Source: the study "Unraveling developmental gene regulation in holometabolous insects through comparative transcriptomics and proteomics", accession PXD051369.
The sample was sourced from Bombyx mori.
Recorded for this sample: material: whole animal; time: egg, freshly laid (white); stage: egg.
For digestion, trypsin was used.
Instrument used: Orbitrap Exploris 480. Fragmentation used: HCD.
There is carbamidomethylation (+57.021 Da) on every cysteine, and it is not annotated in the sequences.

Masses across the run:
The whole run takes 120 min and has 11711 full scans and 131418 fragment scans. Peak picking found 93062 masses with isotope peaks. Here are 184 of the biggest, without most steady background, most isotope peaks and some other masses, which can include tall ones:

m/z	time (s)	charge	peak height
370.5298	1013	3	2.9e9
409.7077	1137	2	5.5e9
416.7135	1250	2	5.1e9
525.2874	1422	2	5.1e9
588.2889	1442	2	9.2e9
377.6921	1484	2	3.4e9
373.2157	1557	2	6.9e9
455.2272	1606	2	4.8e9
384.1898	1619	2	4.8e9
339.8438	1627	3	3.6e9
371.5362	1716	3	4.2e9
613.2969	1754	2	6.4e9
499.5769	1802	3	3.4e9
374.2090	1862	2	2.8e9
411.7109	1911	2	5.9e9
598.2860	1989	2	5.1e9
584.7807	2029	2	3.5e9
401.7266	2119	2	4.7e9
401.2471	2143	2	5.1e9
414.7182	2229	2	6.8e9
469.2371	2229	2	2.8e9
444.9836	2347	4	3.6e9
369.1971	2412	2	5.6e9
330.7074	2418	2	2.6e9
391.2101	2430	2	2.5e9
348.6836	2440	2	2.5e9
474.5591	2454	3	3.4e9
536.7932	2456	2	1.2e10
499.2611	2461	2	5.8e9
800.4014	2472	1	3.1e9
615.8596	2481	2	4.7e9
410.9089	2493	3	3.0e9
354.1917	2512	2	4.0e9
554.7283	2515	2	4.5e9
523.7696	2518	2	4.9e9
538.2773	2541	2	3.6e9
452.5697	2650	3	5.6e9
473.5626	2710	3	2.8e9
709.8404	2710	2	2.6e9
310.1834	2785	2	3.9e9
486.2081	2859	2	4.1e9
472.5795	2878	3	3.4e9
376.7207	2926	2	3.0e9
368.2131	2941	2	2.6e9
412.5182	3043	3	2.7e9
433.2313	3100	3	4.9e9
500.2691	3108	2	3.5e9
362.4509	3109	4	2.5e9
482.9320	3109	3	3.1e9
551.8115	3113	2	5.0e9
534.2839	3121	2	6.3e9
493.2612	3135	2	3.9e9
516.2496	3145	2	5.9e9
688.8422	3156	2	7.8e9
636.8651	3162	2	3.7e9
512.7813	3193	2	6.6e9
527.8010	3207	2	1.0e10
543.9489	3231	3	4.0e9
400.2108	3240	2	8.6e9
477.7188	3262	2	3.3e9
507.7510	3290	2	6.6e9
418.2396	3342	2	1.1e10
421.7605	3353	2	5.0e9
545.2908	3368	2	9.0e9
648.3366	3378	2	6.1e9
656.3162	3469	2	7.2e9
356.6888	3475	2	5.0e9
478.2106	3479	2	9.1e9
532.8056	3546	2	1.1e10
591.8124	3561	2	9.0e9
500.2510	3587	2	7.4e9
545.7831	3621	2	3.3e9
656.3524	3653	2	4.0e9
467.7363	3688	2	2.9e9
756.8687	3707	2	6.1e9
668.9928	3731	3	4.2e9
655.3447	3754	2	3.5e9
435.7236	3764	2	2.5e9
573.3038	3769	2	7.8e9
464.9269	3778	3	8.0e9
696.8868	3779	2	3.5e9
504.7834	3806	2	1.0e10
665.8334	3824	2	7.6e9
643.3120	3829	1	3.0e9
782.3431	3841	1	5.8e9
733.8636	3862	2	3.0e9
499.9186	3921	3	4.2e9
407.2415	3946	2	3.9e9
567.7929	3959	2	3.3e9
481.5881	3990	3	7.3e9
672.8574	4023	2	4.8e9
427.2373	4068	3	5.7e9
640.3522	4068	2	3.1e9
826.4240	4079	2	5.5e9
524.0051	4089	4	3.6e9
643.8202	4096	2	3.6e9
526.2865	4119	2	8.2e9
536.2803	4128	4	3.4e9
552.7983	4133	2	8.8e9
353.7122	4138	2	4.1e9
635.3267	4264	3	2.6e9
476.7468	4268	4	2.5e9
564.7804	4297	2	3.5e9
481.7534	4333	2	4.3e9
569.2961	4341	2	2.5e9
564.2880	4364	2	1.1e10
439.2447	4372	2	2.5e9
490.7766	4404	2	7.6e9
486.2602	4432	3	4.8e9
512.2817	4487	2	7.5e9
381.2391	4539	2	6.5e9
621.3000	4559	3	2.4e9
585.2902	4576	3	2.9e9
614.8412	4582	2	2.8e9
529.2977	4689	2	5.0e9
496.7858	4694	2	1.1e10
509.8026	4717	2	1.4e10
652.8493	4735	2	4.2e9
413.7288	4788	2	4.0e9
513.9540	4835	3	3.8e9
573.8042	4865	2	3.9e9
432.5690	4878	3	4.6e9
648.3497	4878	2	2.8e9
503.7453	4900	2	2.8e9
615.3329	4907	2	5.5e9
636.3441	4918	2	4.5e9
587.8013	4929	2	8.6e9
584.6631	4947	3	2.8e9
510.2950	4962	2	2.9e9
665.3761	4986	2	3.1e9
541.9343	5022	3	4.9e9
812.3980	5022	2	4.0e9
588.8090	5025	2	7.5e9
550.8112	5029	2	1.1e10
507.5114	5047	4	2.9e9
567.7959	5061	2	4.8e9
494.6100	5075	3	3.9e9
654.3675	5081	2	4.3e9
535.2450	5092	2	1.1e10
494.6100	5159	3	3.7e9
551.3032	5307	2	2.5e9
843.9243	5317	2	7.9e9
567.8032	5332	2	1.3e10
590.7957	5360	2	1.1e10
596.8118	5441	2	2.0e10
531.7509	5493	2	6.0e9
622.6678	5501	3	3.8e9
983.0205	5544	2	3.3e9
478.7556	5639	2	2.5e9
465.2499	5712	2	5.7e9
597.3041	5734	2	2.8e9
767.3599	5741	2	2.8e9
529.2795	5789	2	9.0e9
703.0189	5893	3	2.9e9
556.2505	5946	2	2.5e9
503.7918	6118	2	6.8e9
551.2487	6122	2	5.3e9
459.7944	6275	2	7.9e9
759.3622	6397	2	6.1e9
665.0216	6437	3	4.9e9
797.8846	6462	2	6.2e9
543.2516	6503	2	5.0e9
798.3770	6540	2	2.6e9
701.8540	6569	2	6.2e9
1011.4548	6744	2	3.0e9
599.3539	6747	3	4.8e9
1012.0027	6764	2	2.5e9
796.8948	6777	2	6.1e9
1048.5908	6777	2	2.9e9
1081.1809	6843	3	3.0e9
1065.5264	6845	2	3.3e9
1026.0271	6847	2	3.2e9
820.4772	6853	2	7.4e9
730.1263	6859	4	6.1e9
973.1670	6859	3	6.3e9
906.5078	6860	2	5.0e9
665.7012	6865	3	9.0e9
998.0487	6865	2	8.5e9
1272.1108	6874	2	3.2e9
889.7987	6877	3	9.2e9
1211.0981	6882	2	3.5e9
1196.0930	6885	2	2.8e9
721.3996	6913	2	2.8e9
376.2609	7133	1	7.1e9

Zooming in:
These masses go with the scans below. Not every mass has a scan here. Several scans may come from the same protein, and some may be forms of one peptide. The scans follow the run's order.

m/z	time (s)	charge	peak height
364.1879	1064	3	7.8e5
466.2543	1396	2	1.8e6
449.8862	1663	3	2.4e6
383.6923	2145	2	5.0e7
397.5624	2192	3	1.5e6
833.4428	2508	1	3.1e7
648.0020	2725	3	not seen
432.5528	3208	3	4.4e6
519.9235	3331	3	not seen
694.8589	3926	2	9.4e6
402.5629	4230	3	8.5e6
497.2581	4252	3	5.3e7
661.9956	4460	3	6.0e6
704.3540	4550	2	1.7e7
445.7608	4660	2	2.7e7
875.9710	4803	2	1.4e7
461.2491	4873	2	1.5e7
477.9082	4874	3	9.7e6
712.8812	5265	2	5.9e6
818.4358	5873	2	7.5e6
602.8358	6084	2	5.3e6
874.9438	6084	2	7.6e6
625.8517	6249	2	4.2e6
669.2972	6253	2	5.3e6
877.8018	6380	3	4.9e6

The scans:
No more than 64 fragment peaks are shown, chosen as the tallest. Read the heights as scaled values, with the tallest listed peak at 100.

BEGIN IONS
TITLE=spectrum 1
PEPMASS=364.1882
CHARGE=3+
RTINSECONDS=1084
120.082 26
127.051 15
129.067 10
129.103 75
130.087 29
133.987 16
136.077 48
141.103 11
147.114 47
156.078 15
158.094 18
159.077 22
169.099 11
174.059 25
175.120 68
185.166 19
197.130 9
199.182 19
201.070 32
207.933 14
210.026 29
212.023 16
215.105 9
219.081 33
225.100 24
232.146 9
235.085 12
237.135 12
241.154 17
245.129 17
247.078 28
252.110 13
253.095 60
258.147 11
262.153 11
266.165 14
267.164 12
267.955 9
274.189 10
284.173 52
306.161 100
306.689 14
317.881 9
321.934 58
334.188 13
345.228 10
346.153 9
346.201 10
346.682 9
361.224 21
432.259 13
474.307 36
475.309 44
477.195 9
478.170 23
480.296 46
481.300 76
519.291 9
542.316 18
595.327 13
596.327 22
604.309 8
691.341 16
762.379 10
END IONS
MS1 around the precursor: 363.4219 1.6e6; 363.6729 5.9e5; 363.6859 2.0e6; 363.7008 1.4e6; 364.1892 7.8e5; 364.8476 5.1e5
Interpreted peaks: nothing assigned
Candidate: no confident match

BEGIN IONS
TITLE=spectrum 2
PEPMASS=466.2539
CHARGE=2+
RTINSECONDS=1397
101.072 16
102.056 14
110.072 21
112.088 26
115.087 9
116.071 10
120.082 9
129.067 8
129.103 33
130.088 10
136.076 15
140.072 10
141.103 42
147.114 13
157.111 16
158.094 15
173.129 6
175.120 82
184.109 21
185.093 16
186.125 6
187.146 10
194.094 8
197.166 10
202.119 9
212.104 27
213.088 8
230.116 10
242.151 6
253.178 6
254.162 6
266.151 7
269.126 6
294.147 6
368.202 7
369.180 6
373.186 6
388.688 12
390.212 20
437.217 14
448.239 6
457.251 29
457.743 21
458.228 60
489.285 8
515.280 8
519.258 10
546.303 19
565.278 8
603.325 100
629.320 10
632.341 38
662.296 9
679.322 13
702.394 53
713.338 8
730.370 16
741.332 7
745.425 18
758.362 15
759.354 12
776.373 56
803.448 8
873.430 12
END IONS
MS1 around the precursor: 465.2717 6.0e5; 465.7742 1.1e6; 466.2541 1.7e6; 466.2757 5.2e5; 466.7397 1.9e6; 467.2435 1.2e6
Interpreted peaks: [(101.072, "a1"), (112.088, "imm R-NH3"), (157.111, "y1-H2O"), (158.094, "y1-NH3"), (175.120, "y1"), (202.119, "a2"), (212.104, "b2-H2O"), (213.088, "b2-NH3"), (230.116, "b2"), (369.180, "b4-NH3"), (373.186, "y3-NH3"), (390.212, "y3"), (457.251, "parent-H2O²⁺"), (457.743, "parent-NH3²⁺"), (489.285, "y4"), (546.303, "y5"), (603.325, "y6"), (702.394, "y7"), (803.448, "y8")]
Candidate: QTVGGVSQR [99%]
From: L-type lectin-like domain-containing protein (A0A8R2R1W2)
Apparently also in the isolation window: RPNFNER (2+), giving b2 254.162, y4 565.278, b5 629.320, y5 679.322, b6 758.362, y6 776.373

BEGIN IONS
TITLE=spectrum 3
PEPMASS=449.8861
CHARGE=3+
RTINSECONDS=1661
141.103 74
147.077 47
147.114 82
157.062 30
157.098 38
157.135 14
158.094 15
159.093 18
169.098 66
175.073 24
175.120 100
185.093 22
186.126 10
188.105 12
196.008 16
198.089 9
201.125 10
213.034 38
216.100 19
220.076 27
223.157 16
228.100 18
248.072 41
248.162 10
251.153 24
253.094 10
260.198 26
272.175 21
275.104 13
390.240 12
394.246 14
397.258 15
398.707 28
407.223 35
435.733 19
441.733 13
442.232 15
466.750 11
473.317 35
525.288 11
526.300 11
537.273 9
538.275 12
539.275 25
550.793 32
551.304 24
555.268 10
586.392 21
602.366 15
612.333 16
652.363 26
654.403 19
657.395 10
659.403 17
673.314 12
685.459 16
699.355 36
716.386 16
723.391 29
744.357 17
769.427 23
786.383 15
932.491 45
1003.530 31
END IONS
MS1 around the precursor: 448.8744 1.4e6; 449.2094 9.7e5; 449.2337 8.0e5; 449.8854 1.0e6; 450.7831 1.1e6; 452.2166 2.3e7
Interpreted peaks: [(147.114, "y1"), (220.076, "a2"), (248.072, "b2"), (260.198, "y2"), (397.258, "y3"), (466.750, "y7²⁺"), (526.300, "y4"), (550.793, "y9²⁺"), (654.403, "y5"), (769.427, "y6"), (932.491, "y7"), (1003.530, "y8")]
Candidate: SCPAYDKEHLK [99%]
From: acid phosphatase (A0A8R2QTC4)

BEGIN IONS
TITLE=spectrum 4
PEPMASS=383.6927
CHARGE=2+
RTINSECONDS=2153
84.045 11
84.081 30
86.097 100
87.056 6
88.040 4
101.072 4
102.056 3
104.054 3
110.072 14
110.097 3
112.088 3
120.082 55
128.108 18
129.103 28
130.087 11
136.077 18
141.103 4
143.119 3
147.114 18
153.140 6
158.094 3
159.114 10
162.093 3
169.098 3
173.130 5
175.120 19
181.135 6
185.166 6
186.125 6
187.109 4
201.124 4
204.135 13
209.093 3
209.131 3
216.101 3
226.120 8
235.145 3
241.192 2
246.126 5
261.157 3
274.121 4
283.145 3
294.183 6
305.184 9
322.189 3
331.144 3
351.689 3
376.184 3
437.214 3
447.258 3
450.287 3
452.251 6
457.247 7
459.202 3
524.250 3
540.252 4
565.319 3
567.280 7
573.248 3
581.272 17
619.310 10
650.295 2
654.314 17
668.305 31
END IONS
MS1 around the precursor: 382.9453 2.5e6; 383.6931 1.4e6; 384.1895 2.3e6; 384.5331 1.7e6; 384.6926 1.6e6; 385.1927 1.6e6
Interpreted peaks: nothing assigned
Candidate: not identified

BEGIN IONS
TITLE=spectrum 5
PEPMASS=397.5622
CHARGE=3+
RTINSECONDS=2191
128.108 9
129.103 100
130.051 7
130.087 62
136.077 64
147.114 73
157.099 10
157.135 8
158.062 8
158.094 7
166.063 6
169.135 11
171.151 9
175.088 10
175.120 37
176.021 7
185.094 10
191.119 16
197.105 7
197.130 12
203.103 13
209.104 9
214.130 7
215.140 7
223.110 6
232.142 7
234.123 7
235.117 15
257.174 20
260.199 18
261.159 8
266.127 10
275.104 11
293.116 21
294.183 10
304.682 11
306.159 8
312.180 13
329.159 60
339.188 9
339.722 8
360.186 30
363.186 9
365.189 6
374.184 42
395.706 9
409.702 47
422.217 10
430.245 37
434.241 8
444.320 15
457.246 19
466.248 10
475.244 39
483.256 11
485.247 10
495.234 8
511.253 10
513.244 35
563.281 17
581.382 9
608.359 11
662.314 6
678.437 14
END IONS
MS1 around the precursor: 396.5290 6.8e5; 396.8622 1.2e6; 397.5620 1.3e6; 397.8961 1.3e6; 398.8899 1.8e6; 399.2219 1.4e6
Interpreted peaks: [(129.103, "y1-H2O"), (130.087, "y1-NH3"), (147.114, "y1"), (197.105, "b2-NH3"), (214.130, "b2"), (260.199, "y2"), (306.159, "PHA internal"), (329.159, "b3"), (339.722, "y6²⁺"), (374.184, "b7²⁺"), (409.702, "b8²⁺"), (444.320, "y4"), (466.248, "b9²⁺"), (485.247, "a5"), (495.234, "b5-H2O"), (513.244, "b5"), (581.382, "y5"), (678.437, "y6")]
Candidate: GRDPSPHALLK [99%]
From: Peptidase M3A/M3B catalytic domain-containing protein (A0A8R1WQU7)

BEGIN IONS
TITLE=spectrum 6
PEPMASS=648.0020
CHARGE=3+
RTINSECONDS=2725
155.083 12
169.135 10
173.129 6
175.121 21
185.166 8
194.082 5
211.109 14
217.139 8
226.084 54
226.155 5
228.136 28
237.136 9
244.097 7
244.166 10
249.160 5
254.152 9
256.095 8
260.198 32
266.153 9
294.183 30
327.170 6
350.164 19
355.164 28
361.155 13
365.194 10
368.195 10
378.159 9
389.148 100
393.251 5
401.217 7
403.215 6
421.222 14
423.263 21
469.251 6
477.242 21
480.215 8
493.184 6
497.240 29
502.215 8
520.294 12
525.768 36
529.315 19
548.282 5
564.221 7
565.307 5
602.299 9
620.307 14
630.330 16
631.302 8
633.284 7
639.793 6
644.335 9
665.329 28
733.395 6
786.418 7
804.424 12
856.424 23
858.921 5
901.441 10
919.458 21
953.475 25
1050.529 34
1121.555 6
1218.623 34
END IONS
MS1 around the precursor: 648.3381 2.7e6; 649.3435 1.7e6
Interpreted peaks: [(175.121, "y1"), (211.109, "b2-NH3"), (228.136, "b2"), (254.152, "PGV internal"), (266.153, "PAP internal"), (368.195, "PGVN internal"), (401.217, "y3"), (477.242, "y8²⁺"), (497.240, "PGVNE internal"), (525.768, "y9²⁺"), (529.315, "y4"), (644.335, "y5"), (665.329, "y12-H2O²⁺"), (856.424, "y7"), (953.475, "y8"), (1050.529, "y9"), (1121.555, "y10"), (1218.623, "y11")]
Candidate: VQPGVNEPAPPPDDKPER [90%]
From: RNA helicase (A0A8R1WFB8)

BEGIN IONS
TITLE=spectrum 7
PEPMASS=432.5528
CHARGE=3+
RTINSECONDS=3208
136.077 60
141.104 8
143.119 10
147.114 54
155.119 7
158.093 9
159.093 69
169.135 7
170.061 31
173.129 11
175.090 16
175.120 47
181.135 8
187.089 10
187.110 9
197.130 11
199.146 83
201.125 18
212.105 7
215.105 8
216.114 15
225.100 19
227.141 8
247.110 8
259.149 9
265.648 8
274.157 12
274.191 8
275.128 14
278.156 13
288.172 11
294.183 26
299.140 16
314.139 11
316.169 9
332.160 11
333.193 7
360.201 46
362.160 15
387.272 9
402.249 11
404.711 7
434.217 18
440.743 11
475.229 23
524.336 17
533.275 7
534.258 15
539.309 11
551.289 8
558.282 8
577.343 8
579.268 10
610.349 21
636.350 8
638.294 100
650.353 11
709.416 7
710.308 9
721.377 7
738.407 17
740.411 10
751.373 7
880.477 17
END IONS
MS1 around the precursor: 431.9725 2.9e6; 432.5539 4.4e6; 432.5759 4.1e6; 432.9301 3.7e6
Interpreted peaks: [(158.093, "y1-NH3"), (159.093, "imm W"), (175.120, "y1"), (402.249, "y3"), (539.309, "y4"), (610.349, "y5"), (721.377, "y6-NH3"), (738.407, "y6")]
Candidate: WNAWQAHVQR [99%]
From: Peptidase M3A/M3B catalytic domain-containing protein (A0A8R1WQU7)
Apparently also in the isolation window: HHSPVYSVIMK (3+), giving y1 147.114, b2 275.128, y2 278.156, b3 362.160, b5 558.282, y5 577.343, y6 740.411

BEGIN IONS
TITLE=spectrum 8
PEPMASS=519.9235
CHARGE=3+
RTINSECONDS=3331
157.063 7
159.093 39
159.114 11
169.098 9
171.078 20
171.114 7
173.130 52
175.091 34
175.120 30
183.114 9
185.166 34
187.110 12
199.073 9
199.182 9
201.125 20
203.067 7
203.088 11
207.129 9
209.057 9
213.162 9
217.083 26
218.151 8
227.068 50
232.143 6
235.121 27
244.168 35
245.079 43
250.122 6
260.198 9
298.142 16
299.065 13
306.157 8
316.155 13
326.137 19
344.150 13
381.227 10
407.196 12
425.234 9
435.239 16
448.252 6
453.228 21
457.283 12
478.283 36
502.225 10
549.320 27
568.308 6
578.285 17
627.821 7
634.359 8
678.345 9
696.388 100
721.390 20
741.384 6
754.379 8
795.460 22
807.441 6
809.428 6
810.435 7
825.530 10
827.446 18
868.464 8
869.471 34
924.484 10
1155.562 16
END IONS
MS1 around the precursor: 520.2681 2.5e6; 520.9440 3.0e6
Interpreted peaks: [(159.093, "imm W"), (175.091, "a2"), (203.088, "b2"), (435.239, "y7²⁺"), (578.285, "y10²⁺"), (627.821, "y11²⁺"), (678.345, "y12²⁺"), (869.471, "y7"), (1155.562, "y10")]
Candidate: AMTVGNDPERGPWK [90%]
From: Peptidase M3A/M3B catalytic domain-containing protein (A0A8R1WQU7)

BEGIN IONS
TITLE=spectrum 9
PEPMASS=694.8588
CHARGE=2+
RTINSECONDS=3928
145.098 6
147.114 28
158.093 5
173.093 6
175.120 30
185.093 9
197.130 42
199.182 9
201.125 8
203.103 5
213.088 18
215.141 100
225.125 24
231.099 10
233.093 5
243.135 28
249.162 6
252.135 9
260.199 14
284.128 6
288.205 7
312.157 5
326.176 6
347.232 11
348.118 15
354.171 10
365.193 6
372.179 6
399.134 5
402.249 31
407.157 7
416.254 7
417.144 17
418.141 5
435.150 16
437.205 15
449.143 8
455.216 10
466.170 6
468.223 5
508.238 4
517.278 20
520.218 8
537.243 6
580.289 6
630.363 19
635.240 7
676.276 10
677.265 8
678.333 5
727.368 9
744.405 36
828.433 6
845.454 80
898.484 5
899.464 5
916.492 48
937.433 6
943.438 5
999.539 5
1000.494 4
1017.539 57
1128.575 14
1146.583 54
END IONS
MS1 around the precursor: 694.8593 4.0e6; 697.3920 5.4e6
Interpreted peaks: [(145.098, "TA-CO internal"), (158.093, "y1-NH3"), (173.093, "TA internal"), (175.120, "y1"), (203.103, "ET-CO internal"), (213.088, "ET-H2O internal"), (215.141, "a2"), (225.125, "b2-H2O"), (231.099, "ET internal"), (243.135, "b2"), (288.205, "y2"), (354.171, "b3-H2O"), (372.179, "b3"), (402.249, "y3"), (455.216, "b4-H2O"), (517.278, "y4"), (630.363, "y5"), (744.405, "y6"), (828.433, "y7-NH3"), (845.454, "y7"), (898.484, "y8-H2O"), (899.464, "y8-NH3"), (916.492, "y8"), (1017.539, "y9"), (1128.575, "y10-H2O"), (1146.583, "y10")]
Candidate: EIETATNLDNIR [99%]
From: Peptidase M3A/M3B catalytic domain-containing protein (A0A8R1WQU7)

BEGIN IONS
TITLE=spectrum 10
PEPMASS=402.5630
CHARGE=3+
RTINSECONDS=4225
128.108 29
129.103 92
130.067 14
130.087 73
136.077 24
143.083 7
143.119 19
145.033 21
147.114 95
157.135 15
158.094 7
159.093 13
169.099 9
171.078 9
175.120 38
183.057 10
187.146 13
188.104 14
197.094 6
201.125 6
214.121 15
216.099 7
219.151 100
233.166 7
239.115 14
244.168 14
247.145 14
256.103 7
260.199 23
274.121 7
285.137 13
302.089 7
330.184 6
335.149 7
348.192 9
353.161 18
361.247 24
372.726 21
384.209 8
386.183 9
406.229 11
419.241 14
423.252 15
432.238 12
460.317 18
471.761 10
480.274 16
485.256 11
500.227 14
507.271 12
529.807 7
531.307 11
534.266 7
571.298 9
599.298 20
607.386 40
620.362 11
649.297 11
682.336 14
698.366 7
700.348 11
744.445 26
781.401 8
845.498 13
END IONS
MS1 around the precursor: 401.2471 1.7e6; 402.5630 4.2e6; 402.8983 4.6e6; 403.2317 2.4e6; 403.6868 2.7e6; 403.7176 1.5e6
Interpreted peaks: [(129.103, "y1-H2O"), (130.087, "y1-NH3"), (147.114, "y1"), (188.104, "NT-CO internal"), (201.125, "VT internal"), (214.121, "VN internal"), (216.099, "NT internal"), (219.151, "a2"), (239.115, "TH internal"), (247.145, "b2"), (260.199, "y2"), (285.137, "HF internal"), (330.184, "FVT-H2O internal"), (335.149, "NTH-H2O internal"), (348.192, "FVT internal"), (353.161, "NTH internal"), (361.247, "y3"), (372.726, "y6²⁺"), (384.209, "HFV internal"), (386.183, "THF internal"), (423.252, "y7²⁺"), (460.317, "y4"), (471.761, "y8-NH3²⁺"), (480.274, "y8²⁺"), (485.256, "THFV internal"), (500.227, "NTHF internal"), (529.807, "y9²⁺"), (599.298, "b5"), (607.386, "y5"), (744.445, "y6"), (845.498, "y7")]
Candidate: FVNTHFVTLK [99%]
From: acid phosphatase (A0A8R2QTC4)

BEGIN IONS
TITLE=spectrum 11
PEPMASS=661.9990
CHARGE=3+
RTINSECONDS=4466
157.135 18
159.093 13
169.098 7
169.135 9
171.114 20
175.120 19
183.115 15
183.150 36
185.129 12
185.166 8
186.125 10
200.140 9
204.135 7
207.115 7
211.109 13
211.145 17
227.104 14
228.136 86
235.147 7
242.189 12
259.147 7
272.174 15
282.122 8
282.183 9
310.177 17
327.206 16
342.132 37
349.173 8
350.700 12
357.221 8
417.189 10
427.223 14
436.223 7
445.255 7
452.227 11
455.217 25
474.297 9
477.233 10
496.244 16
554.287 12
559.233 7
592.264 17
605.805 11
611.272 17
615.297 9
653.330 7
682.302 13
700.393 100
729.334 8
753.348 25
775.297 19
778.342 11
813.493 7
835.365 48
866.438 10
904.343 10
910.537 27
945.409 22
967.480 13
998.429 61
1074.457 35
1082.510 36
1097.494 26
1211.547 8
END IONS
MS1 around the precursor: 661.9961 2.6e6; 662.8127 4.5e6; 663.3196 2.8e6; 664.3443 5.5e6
Interpreted peaks: [(171.114, "b2"), (282.122, "SGH internal"), (342.132, "DEP internal"), (350.700, "y6²⁺"), (452.227, "b5"), (455.217, "DEPL internal"), (474.297, "y4"), (554.287, "PEDIV internal"), (615.297, "b6"), (700.393, "y6"), (729.334, "b7"), (813.493, "y7"), (910.537, "y8"), (945.409, "b9"), (1074.457, "b10")]
Candidate: AVSGHYNTDEPLPEDIVK [90%]
From: Peptidase M3A/M3B catalytic domain-containing protein (A0A8R1WQU7)
Apparently also in the isolation window: LNVYGWDQSDK (2+), giving b2 228.136, b3 327.206, y3 349.173, y4 477.233, y5 592.264, y6 778.342, y7 835.365, y8 998.429, y9 1097.494, y10 1211.547

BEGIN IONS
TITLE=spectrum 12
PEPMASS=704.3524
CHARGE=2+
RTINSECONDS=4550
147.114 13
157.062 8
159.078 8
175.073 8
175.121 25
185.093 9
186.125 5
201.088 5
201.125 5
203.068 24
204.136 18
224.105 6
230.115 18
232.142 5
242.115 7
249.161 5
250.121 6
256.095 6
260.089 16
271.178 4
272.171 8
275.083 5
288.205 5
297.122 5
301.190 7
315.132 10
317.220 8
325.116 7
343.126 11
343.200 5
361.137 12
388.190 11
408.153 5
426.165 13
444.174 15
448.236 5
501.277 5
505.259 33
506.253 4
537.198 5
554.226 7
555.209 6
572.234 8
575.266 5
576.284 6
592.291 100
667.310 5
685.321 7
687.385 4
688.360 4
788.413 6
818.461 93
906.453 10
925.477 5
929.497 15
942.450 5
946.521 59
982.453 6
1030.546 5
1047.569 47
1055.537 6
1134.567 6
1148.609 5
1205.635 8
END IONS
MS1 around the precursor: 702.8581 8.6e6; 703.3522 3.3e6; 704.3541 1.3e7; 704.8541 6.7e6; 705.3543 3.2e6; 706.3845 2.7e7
Interpreted peaks: [(159.078, "GT internal"), (175.073, "a2"), (175.121, "y1"), (201.125, "LS internal"), (203.068, "b2"), (230.115, "TQ internal"), (260.089, "b3"), (271.178, "y2-NH3"), (288.205, "y2"), (343.126, "b4-H2O"), (343.200, "TQL internal"), (361.137, "b4"), (444.174, "b5-H2O"), (448.236, "y3"), (505.259, "y4"), (572.234, "b6-H2O"), (575.266, "y5-NH3"), (592.291, "y5"), (685.321, "b7-H2O"), (818.461, "y7"), (929.497, "y8-NH3"), (946.521, "y8"), (1030.546, "y9-NH3"), (1047.569, "y9"), (1148.609, "y10"), (1205.635, "y11")]
Candidate: SDGTTQLLSGCLR [99%]
From: L-type lectin-like domain-containing protein (A0A8R2R1W2)

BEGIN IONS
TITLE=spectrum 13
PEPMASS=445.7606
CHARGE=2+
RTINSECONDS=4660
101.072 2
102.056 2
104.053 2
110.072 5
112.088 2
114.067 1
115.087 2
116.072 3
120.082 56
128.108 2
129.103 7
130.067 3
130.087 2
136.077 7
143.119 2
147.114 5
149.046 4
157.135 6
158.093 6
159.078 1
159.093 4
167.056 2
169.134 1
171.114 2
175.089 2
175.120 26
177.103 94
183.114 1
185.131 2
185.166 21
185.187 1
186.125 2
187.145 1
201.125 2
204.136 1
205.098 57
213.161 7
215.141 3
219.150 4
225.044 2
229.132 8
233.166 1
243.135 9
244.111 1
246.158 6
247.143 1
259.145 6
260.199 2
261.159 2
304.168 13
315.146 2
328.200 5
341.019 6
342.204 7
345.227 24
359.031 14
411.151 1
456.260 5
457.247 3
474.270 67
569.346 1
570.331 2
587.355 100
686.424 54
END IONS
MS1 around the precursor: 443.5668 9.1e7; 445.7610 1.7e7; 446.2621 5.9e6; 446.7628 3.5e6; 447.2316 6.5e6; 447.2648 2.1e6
Interpreted peaks: [(102.056, "imm E"), (112.088, "imm R-NH3"), (120.082, "imm F"), (143.119, "VA-CO internal"), (158.093, "y1-NH3"), (171.114, "VA internal"), (175.120, "y1"), (177.103, "a2"), (185.166, "VI-CO internal"), (205.098, "b2"), (213.161, "VI internal"), (215.141, "IE-CO internal"), (229.132, "y2-NH3"), (243.135, "IE internal"), (246.158, "y2"), (304.168, "b3"), (328.200, "y3-NH3"), (342.204, "VIE internal"), (345.227, "y3"), (456.260, "y4-H2O"), (457.247, "y4-NH3"), (474.270, "y4"), (569.346, "y5-H2O"), (570.331, "y5-NH3"), (587.355, "y5"), (686.424, "y6")]
Candidate: GFVIEVAR [99%]
From: L-type lectin-like domain-containing protein (A0A8R2R1W2)

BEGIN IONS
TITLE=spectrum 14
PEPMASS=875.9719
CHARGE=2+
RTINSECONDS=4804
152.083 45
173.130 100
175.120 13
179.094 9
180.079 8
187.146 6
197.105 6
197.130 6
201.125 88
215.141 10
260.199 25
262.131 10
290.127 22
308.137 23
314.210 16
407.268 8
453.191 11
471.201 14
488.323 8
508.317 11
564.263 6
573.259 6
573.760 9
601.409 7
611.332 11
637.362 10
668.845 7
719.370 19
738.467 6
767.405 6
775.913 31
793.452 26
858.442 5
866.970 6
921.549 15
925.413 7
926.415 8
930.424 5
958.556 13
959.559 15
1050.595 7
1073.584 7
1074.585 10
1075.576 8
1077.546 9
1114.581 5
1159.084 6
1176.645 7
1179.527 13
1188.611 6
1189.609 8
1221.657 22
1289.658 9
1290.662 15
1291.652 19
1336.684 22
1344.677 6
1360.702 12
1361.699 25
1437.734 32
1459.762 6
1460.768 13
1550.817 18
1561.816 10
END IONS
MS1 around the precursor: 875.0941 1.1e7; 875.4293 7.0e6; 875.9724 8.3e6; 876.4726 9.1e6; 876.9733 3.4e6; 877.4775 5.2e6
Interpreted peaks: [(173.130, "a2"), (187.146, "LT-CO internal"), (197.130, "LT-H2O internal"), (201.125, "b2"), (215.141, "LT internal"), (260.199, "y2"), (314.210, "b3"), (407.268, "y3"), (508.317, "y4"), (611.332, "y11²⁺"), (637.362, "y5"), (668.845, "y12²⁺"), (719.370, "y13²⁺"), (767.405, "y14-NH3²⁺"), (775.913, "y14²⁺"), (793.452, "y7"), (866.970, "parent-H2O²⁺"), (921.549, "y8"), (1050.595, "y9"), (1114.581, "b11"), (1221.657, "y11"), (1336.684, "y12"), (1344.677, "b13"), (1437.734, "y13"), (1550.817, "y14")]
Candidate: TVLTDGNEKGVETFLK [75%]; else other [25%]

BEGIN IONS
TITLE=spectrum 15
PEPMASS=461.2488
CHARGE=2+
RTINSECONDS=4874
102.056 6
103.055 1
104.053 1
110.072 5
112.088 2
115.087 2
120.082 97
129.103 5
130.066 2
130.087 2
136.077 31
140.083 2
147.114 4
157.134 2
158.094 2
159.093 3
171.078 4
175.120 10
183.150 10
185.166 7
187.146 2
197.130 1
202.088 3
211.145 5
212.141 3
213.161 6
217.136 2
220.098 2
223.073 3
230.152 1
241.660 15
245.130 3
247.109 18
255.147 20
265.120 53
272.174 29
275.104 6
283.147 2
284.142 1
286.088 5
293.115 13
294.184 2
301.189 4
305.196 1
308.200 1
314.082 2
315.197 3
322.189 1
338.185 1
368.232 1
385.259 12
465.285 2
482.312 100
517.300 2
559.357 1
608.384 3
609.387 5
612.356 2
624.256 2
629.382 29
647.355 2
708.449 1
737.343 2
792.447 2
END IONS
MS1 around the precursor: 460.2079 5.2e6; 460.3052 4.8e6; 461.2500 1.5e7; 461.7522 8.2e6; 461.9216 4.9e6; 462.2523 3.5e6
Interpreted peaks: [(102.056, "a1"), (112.088, "imm R-NH3"), (120.082, "imm F"), (136.077, "imm Y"), (158.094, "y1-NH3"), (175.120, "y1"), (183.150, "PL-CO internal"), (211.145, "PL internal"), (217.136, "FP-CO internal"), (241.660, "y4²⁺"), (245.130, "FP internal"), (255.147, "y2-NH3"), (265.120, "a2"), (272.174, "y2"), (275.104, "b2-H2O"), (293.115, "b2"), (308.200, "PLP internal"), (315.197, "y5²⁺"), (368.232, "y3-NH3"), (385.259, "y3"), (465.285, "y4-NH3"), (482.312, "y4"), (612.356, "y5-NH3"), (629.382, "y5"), (792.447, "y6")]
Candidate: EYFPLPR [99%]
From: Peptidase M3A/M3B catalytic domain-containing protein (A0A8R1WQU7)

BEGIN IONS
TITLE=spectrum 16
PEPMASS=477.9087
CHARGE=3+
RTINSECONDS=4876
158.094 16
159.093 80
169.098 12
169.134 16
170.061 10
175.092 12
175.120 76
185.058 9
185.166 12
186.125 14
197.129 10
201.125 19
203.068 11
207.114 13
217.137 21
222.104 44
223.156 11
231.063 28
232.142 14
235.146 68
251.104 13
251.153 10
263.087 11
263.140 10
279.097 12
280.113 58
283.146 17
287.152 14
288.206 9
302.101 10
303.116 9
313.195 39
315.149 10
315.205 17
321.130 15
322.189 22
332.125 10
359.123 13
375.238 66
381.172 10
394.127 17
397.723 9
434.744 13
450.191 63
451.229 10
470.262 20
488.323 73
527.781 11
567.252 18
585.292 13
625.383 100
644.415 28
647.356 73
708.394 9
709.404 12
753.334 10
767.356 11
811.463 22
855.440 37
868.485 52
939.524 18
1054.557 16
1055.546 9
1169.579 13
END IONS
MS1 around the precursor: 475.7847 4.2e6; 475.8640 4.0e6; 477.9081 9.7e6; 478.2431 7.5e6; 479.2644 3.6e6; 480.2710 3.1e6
Interpreted peaks: [(158.094, "y1-NH3"), (159.093, "imm W"), (175.120, "y1"), (201.125, "IS internal"), (203.068, "DD-CO internal"), (223.156, "HI-CO internal"), (231.063, "DD internal"), (235.146, "a2"), (251.104, "YD-CO internal"), (251.153, "HI internal"), (263.140, "b2"), (279.097, "YD internal"), (288.206, "y2"), (302.101, "DDA internal"), (313.195, "y5²⁺"), (315.149, "AGW internal"), (359.123, "DDAG internal"), (375.238, "y3"), (381.172, "GWH internal"), (394.127, "YDD internal"), (397.723, "y6-NH3²⁺"), (434.744, "y7²⁺"), (470.262, "y8²⁺"), (488.323, "y4"), (527.781, "y9²⁺"), (585.292, "y10²⁺"), (625.383, "y5"), (811.463, "y6"), (868.485, "y7"), (939.524, "y8"), (1054.557, "y9"), (1169.579, "y10")]
Candidate: VYDDAGWHISIR [99%]
From: Peptidase M3A/M3B catalytic domain-containing protein (A0A8R1WQU7)

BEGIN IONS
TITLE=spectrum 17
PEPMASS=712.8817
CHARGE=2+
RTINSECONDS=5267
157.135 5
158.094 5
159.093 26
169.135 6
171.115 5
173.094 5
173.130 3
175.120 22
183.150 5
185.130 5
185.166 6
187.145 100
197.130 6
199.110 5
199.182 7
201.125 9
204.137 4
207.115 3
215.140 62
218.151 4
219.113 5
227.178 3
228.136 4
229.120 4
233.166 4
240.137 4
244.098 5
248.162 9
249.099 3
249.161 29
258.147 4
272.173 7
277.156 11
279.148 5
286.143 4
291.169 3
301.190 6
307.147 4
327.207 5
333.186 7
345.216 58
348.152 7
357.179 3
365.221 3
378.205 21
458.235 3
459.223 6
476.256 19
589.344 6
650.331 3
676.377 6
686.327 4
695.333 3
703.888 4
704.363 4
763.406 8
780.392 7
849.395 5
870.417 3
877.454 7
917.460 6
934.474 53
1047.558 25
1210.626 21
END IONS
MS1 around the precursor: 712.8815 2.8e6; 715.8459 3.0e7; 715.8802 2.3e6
Interpreted peaks: [(171.115, "LG internal"), (173.130, "SL-CO internal"), (187.145, "a2"), (197.130, "b2-H2O"), (199.110, "PT internal"), (201.125, "SL internal"), (215.140, "b2"), (248.162, "y2"), (249.161, "LY-CO internal"), (277.156, "LY internal"), (327.207, "y3-H2O"), (345.216, "y3"), (378.205, "b3"), (476.256, "y4"), (589.344, "y5"), (676.377, "y6"), (704.363, "parent-NH3²⁺"), (763.406, "y7"), (877.454, "y8"), (934.474, "y9"), (1047.558, "y10"), (1210.626, "y11")]
Candidate: TLYLGNSSLMPTK [99%]
From: Peptidase M3A/M3B catalytic domain-containing protein (A0A8R1WQU7)

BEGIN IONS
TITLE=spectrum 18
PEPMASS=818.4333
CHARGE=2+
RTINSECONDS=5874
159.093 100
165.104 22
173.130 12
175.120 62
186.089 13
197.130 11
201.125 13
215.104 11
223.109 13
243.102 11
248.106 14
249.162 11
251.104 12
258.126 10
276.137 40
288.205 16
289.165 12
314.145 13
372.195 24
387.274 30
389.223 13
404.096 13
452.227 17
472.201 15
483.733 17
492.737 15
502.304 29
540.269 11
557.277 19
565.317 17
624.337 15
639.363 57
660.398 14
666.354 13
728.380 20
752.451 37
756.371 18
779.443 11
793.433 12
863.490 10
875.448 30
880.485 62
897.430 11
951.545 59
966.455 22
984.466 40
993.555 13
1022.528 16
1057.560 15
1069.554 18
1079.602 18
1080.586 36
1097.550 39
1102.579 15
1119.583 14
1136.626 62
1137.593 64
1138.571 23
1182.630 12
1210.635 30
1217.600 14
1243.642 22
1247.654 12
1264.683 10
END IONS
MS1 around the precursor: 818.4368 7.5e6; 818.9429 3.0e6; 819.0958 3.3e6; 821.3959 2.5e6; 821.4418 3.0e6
Interpreted peaks: [(175.120, "y1"), (197.130, "a2"), (288.205, "y2"), (372.195, "b3"), (387.274, "y3"), (389.223, "IFQ internal"), (502.304, "y4"), (557.277, "b5"), (624.337, "y11-NH3²⁺"), (639.363, "y5"), (728.380, "a7"), (752.451, "y6"), (756.371, "b7"), (951.545, "y8"), (1079.602, "y9"), (1136.626, "y10"), (1247.654, "y11-NH3"), (1264.683, "y11")]
Candidate: (pyro)-QIFQGQAQIHDVLR [90%]
From: L-type lectin-like domain-containing protein (A0A8R2R1W2)

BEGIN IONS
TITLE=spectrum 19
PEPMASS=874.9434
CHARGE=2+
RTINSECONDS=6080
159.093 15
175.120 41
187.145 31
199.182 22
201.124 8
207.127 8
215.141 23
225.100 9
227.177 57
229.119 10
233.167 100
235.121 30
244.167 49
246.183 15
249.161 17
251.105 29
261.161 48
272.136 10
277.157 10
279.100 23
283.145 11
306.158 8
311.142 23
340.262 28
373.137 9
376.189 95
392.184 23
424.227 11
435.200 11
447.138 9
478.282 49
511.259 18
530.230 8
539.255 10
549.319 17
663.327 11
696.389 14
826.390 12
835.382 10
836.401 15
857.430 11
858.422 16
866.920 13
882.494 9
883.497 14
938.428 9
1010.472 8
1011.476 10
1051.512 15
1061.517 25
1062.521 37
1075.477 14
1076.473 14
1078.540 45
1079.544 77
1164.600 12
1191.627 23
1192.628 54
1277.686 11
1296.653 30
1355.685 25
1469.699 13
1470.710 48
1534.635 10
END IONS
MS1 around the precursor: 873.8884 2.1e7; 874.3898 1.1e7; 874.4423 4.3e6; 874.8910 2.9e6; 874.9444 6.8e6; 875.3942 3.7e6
Interpreted peaks: [(175.120, "y1"), (373.137, "b3"), (938.428, "y7"), (1051.512, "y8"), (1164.600, "y9"), (1277.686, "y10")]
Candidate: ENEVLLLENDELYR [90%]
From: C-CAP/cofactor C-like domain-containing protein (A0A8R2M1H5)

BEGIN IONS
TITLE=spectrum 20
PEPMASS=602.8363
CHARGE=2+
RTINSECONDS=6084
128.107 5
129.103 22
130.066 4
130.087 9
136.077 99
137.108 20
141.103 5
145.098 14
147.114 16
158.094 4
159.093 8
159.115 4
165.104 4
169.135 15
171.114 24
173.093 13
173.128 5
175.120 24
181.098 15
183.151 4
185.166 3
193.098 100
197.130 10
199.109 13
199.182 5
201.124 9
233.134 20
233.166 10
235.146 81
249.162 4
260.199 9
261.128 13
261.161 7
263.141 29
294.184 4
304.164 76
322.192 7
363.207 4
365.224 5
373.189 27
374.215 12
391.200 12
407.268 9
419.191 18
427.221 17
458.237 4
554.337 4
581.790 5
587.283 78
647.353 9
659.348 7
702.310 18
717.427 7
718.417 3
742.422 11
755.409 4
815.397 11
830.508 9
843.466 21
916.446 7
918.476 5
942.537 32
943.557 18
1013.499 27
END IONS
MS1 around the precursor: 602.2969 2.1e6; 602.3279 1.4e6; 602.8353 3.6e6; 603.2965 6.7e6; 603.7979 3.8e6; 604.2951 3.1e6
Interpreted peaks: [(129.103, "y1-H2O"), (130.087, "y1-NH3"), (136.077, "imm Y"), (147.114, "y1"), (235.146, "a2"), (260.199, "y2"), (263.141, "b2"), (407.268, "y3"), (554.337, "y4"), (742.422, "y6"), (843.466, "y7"), (942.537, "y8")]
Candidate: YVVTSTFFLK [99%]
From: C-CAP/cofactor C-like domain-containing protein (A0A8R2M1H5)

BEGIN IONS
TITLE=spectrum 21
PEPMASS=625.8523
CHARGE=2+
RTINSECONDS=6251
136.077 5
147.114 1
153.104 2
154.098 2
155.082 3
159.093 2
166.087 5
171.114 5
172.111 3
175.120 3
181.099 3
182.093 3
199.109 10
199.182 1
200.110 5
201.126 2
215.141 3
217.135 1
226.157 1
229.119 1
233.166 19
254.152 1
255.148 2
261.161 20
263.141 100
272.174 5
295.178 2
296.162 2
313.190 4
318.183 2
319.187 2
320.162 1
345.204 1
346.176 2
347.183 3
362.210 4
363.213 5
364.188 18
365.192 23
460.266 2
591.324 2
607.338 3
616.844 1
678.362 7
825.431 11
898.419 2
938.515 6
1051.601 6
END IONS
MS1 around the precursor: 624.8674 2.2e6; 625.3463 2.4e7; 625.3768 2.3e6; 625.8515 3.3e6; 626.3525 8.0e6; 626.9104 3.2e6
Interpreted peaks: [(172.111, "a2"), (175.120, "y1"), (182.093, "b2-H2O"), (255.148, "y2-NH3"), (272.174, "y2"), (295.178, "b3-H2O"), (313.190, "b3"), (591.324, "y5"), (616.844, "parent-H2O²⁺"), (678.362, "y6"), (825.431, "y7"), (938.515, "y8"), (1051.601, "y9")]
Candidate: QALLFSATFPR [99%]
From: RNA helicase (A0A8R1WFB8)

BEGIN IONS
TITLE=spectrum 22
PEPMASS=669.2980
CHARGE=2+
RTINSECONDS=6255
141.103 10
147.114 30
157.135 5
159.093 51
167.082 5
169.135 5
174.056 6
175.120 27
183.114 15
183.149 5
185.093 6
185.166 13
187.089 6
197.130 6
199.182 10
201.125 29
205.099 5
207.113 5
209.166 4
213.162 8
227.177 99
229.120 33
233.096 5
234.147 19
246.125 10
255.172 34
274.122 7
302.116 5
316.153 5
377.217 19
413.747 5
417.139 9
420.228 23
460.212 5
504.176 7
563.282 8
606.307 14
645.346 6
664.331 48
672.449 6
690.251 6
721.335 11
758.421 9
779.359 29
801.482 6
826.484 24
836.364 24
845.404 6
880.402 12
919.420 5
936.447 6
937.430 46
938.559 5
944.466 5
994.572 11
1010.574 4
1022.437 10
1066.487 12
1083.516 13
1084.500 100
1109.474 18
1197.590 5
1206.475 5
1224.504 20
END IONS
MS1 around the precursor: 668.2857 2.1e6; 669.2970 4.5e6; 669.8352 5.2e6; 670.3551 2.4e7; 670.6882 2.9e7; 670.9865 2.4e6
Interpreted peaks: [(147.114, "y1"), (159.093, "imm W"), (201.125, "a2"), (229.120, "b2"), (234.147, "y2"), (316.153, "b3"), (420.228, "y3"), (504.176, "DSWD internal"), (606.307, "y4"), (721.335, "y5"), (836.364, "y6"), (1022.437, "y7"), (1109.474, "y8"), (1224.504, "y9")]
Candidate: IDSWDDWWSK [99%]
From: C-CAP/cofactor C-like domain-containing protein (A0A8R2M1H5)

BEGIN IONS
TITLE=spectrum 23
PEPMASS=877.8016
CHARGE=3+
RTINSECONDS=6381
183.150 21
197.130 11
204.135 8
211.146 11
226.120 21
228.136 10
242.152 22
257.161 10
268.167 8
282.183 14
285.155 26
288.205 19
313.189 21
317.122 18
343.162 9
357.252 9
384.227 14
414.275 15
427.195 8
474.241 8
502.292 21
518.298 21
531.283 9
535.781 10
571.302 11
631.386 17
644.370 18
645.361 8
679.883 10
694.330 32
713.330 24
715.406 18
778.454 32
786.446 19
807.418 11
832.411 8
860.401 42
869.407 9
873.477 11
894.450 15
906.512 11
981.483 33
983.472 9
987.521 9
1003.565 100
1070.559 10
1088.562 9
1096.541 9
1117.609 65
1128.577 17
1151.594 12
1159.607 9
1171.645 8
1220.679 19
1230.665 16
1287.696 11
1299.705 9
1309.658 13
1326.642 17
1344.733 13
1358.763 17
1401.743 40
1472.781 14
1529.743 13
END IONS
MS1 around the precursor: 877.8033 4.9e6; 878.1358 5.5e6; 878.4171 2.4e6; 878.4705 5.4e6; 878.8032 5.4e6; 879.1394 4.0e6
Interpreted peaks: [(226.120, "PQ internal"), (228.136, "IN internal"), (288.205, "y2"), (502.292, "y8²⁺"), (518.298, "y4"), (531.283, "b5"), (535.781, "b12-H2O²⁺"), (571.302, "b13-H2O²⁺"), (631.386, "y5"), (644.370, "b6"), (715.406, "b7"), (778.454, "y6"), (786.446, "b8"), (873.477, "b9"), (906.512, "y7"), (987.521, "b11"), (1003.565, "y8"), (1070.559, "b12-H2O"), (1088.562, "b12"), (1117.609, "y9"), (1159.607, "b13"), (1287.696, "y11"), (1344.733, "y12"), (1401.743, "y13"), (1472.781, "y14")]
Candidate: KSDSLLAASGGTAAGGGINPQFLTELR [99%]
From: L-type lectin-like domain-containing protein (A0A8R2R1W2)

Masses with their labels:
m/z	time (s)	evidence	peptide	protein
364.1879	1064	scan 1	not assigned	-
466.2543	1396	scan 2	QTVGGVSQR	L-type lectin-like domain-containing protein (A0A8R2R1W2)
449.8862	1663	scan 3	SCPAYDKEHLK	acid phosphatase (A0A8R2QTC4)
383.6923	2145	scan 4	not assigned	-
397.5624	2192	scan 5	GRDPSPHALLK	Peptidase M3A/M3B catalytic domain-containing protein (A0A8R1WQU7)
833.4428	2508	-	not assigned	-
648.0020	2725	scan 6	VQPGVNEPAPPPDDKPER	RNA helicase (A0A8R1WFB8)
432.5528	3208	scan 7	WNAWQAHVQR	Peptidase M3A/M3B catalytic domain-containing protein (A0A8R1WQU7)
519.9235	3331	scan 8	AMTVGNDPERGPWK	Peptidase M3A/M3B catalytic domain-containing protein (A0A8R1WQU7)
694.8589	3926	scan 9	EIETATNLDNIR	Peptidase M3A/M3B catalytic domain-containing protein (A0A8R1WQU7)
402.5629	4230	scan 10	FVNTHFVTLK	acid phosphatase (A0A8R2QTC4)
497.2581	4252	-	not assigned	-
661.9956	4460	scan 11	AVSGHYNTDEPLPEDIVK	Peptidase M3A/M3B catalytic domain-containing protein (A0A8R1WQU7)
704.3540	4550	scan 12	SDGTTQLLSGCLR	L-type lectin-like domain-containing protein (A0A8R2R1W2)
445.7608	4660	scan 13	GFVIEVAR	L-type lectin-like domain-containing protein (A0A8R2R1W2)
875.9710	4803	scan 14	TVLTDGNEKGVETFLK (uncertain)	-
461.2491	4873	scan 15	EYFPLPR	Peptidase M3A/M3B catalytic domain-containing protein (A0A8R1WQU7)
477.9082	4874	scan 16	VYDDAGWHISIR	Peptidase M3A/M3B catalytic domain-containing protein (A0A8R1WQU7)
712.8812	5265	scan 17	TLYLGNSSLMPTK	Peptidase M3A/M3B catalytic domain-containing protein (A0A8R1WQU7)
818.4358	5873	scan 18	(pyro)-QIFQGQAQIHDVLR	L-type lectin-like domain-containing protein (A0A8R2R1W2)
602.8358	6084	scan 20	YVVTSTFFLK	C-CAP/cofactor C-like domain-containing protein (A0A8R2M1H5)
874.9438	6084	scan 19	ENEVLLLENDELYR	C-CAP/cofactor C-like domain-containing protein (A0A8R2M1H5)
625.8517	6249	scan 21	QALLFSATFPR	RNA helicase (A0A8R1WFB8)
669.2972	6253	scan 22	IDSWDDWWSK	C-CAP/cofactor C-like domain-containing protein (A0A8R2M1H5)
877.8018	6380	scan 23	KSDSLLAASGGTAAGGGINPQFLTELR	L-type lectin-like domain-containing protein (A0A8R2R1W2)

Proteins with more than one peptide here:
- Scans 2, 12, 13, 18 and 23: 5 peptides of L-type lectin-like domain-containing protein (A0A8R2R1W2). These scans cover residues 165-177, 318-331, 403-437 and 445-453 of its 505 residues.
- Scans 3 and 10: 2 peptides of acid phosphatase (A0A8R2QTC4). These scans cover residues 145-155 and 410-419 of its 431 residues.
- Scans 5, 7, 8, 9, 11, 15, 16 and 17: 8 peptides of Peptidase M3A/M3B catalytic domain-containing protein (A0A8R1WQU7). These scans cover residues 113-125, 236-249, 271-280, 288-299, 391-397, 459-470, 557-574 and 702-712 of its 724 residues.
- Scans 6 and 21: 2 peptides of RNA helicase (A0A8R1WFB8). These scans cover residues 439-449 and 718-735 of its 746 residues.
- Scans 19, 20 and 22: 3 peptides of C-CAP/cofactor C-like domain-containing protein (A0A8R2M1H5). These scans cover residues 142-151, 225-238 and 377-386 of its 389 residues.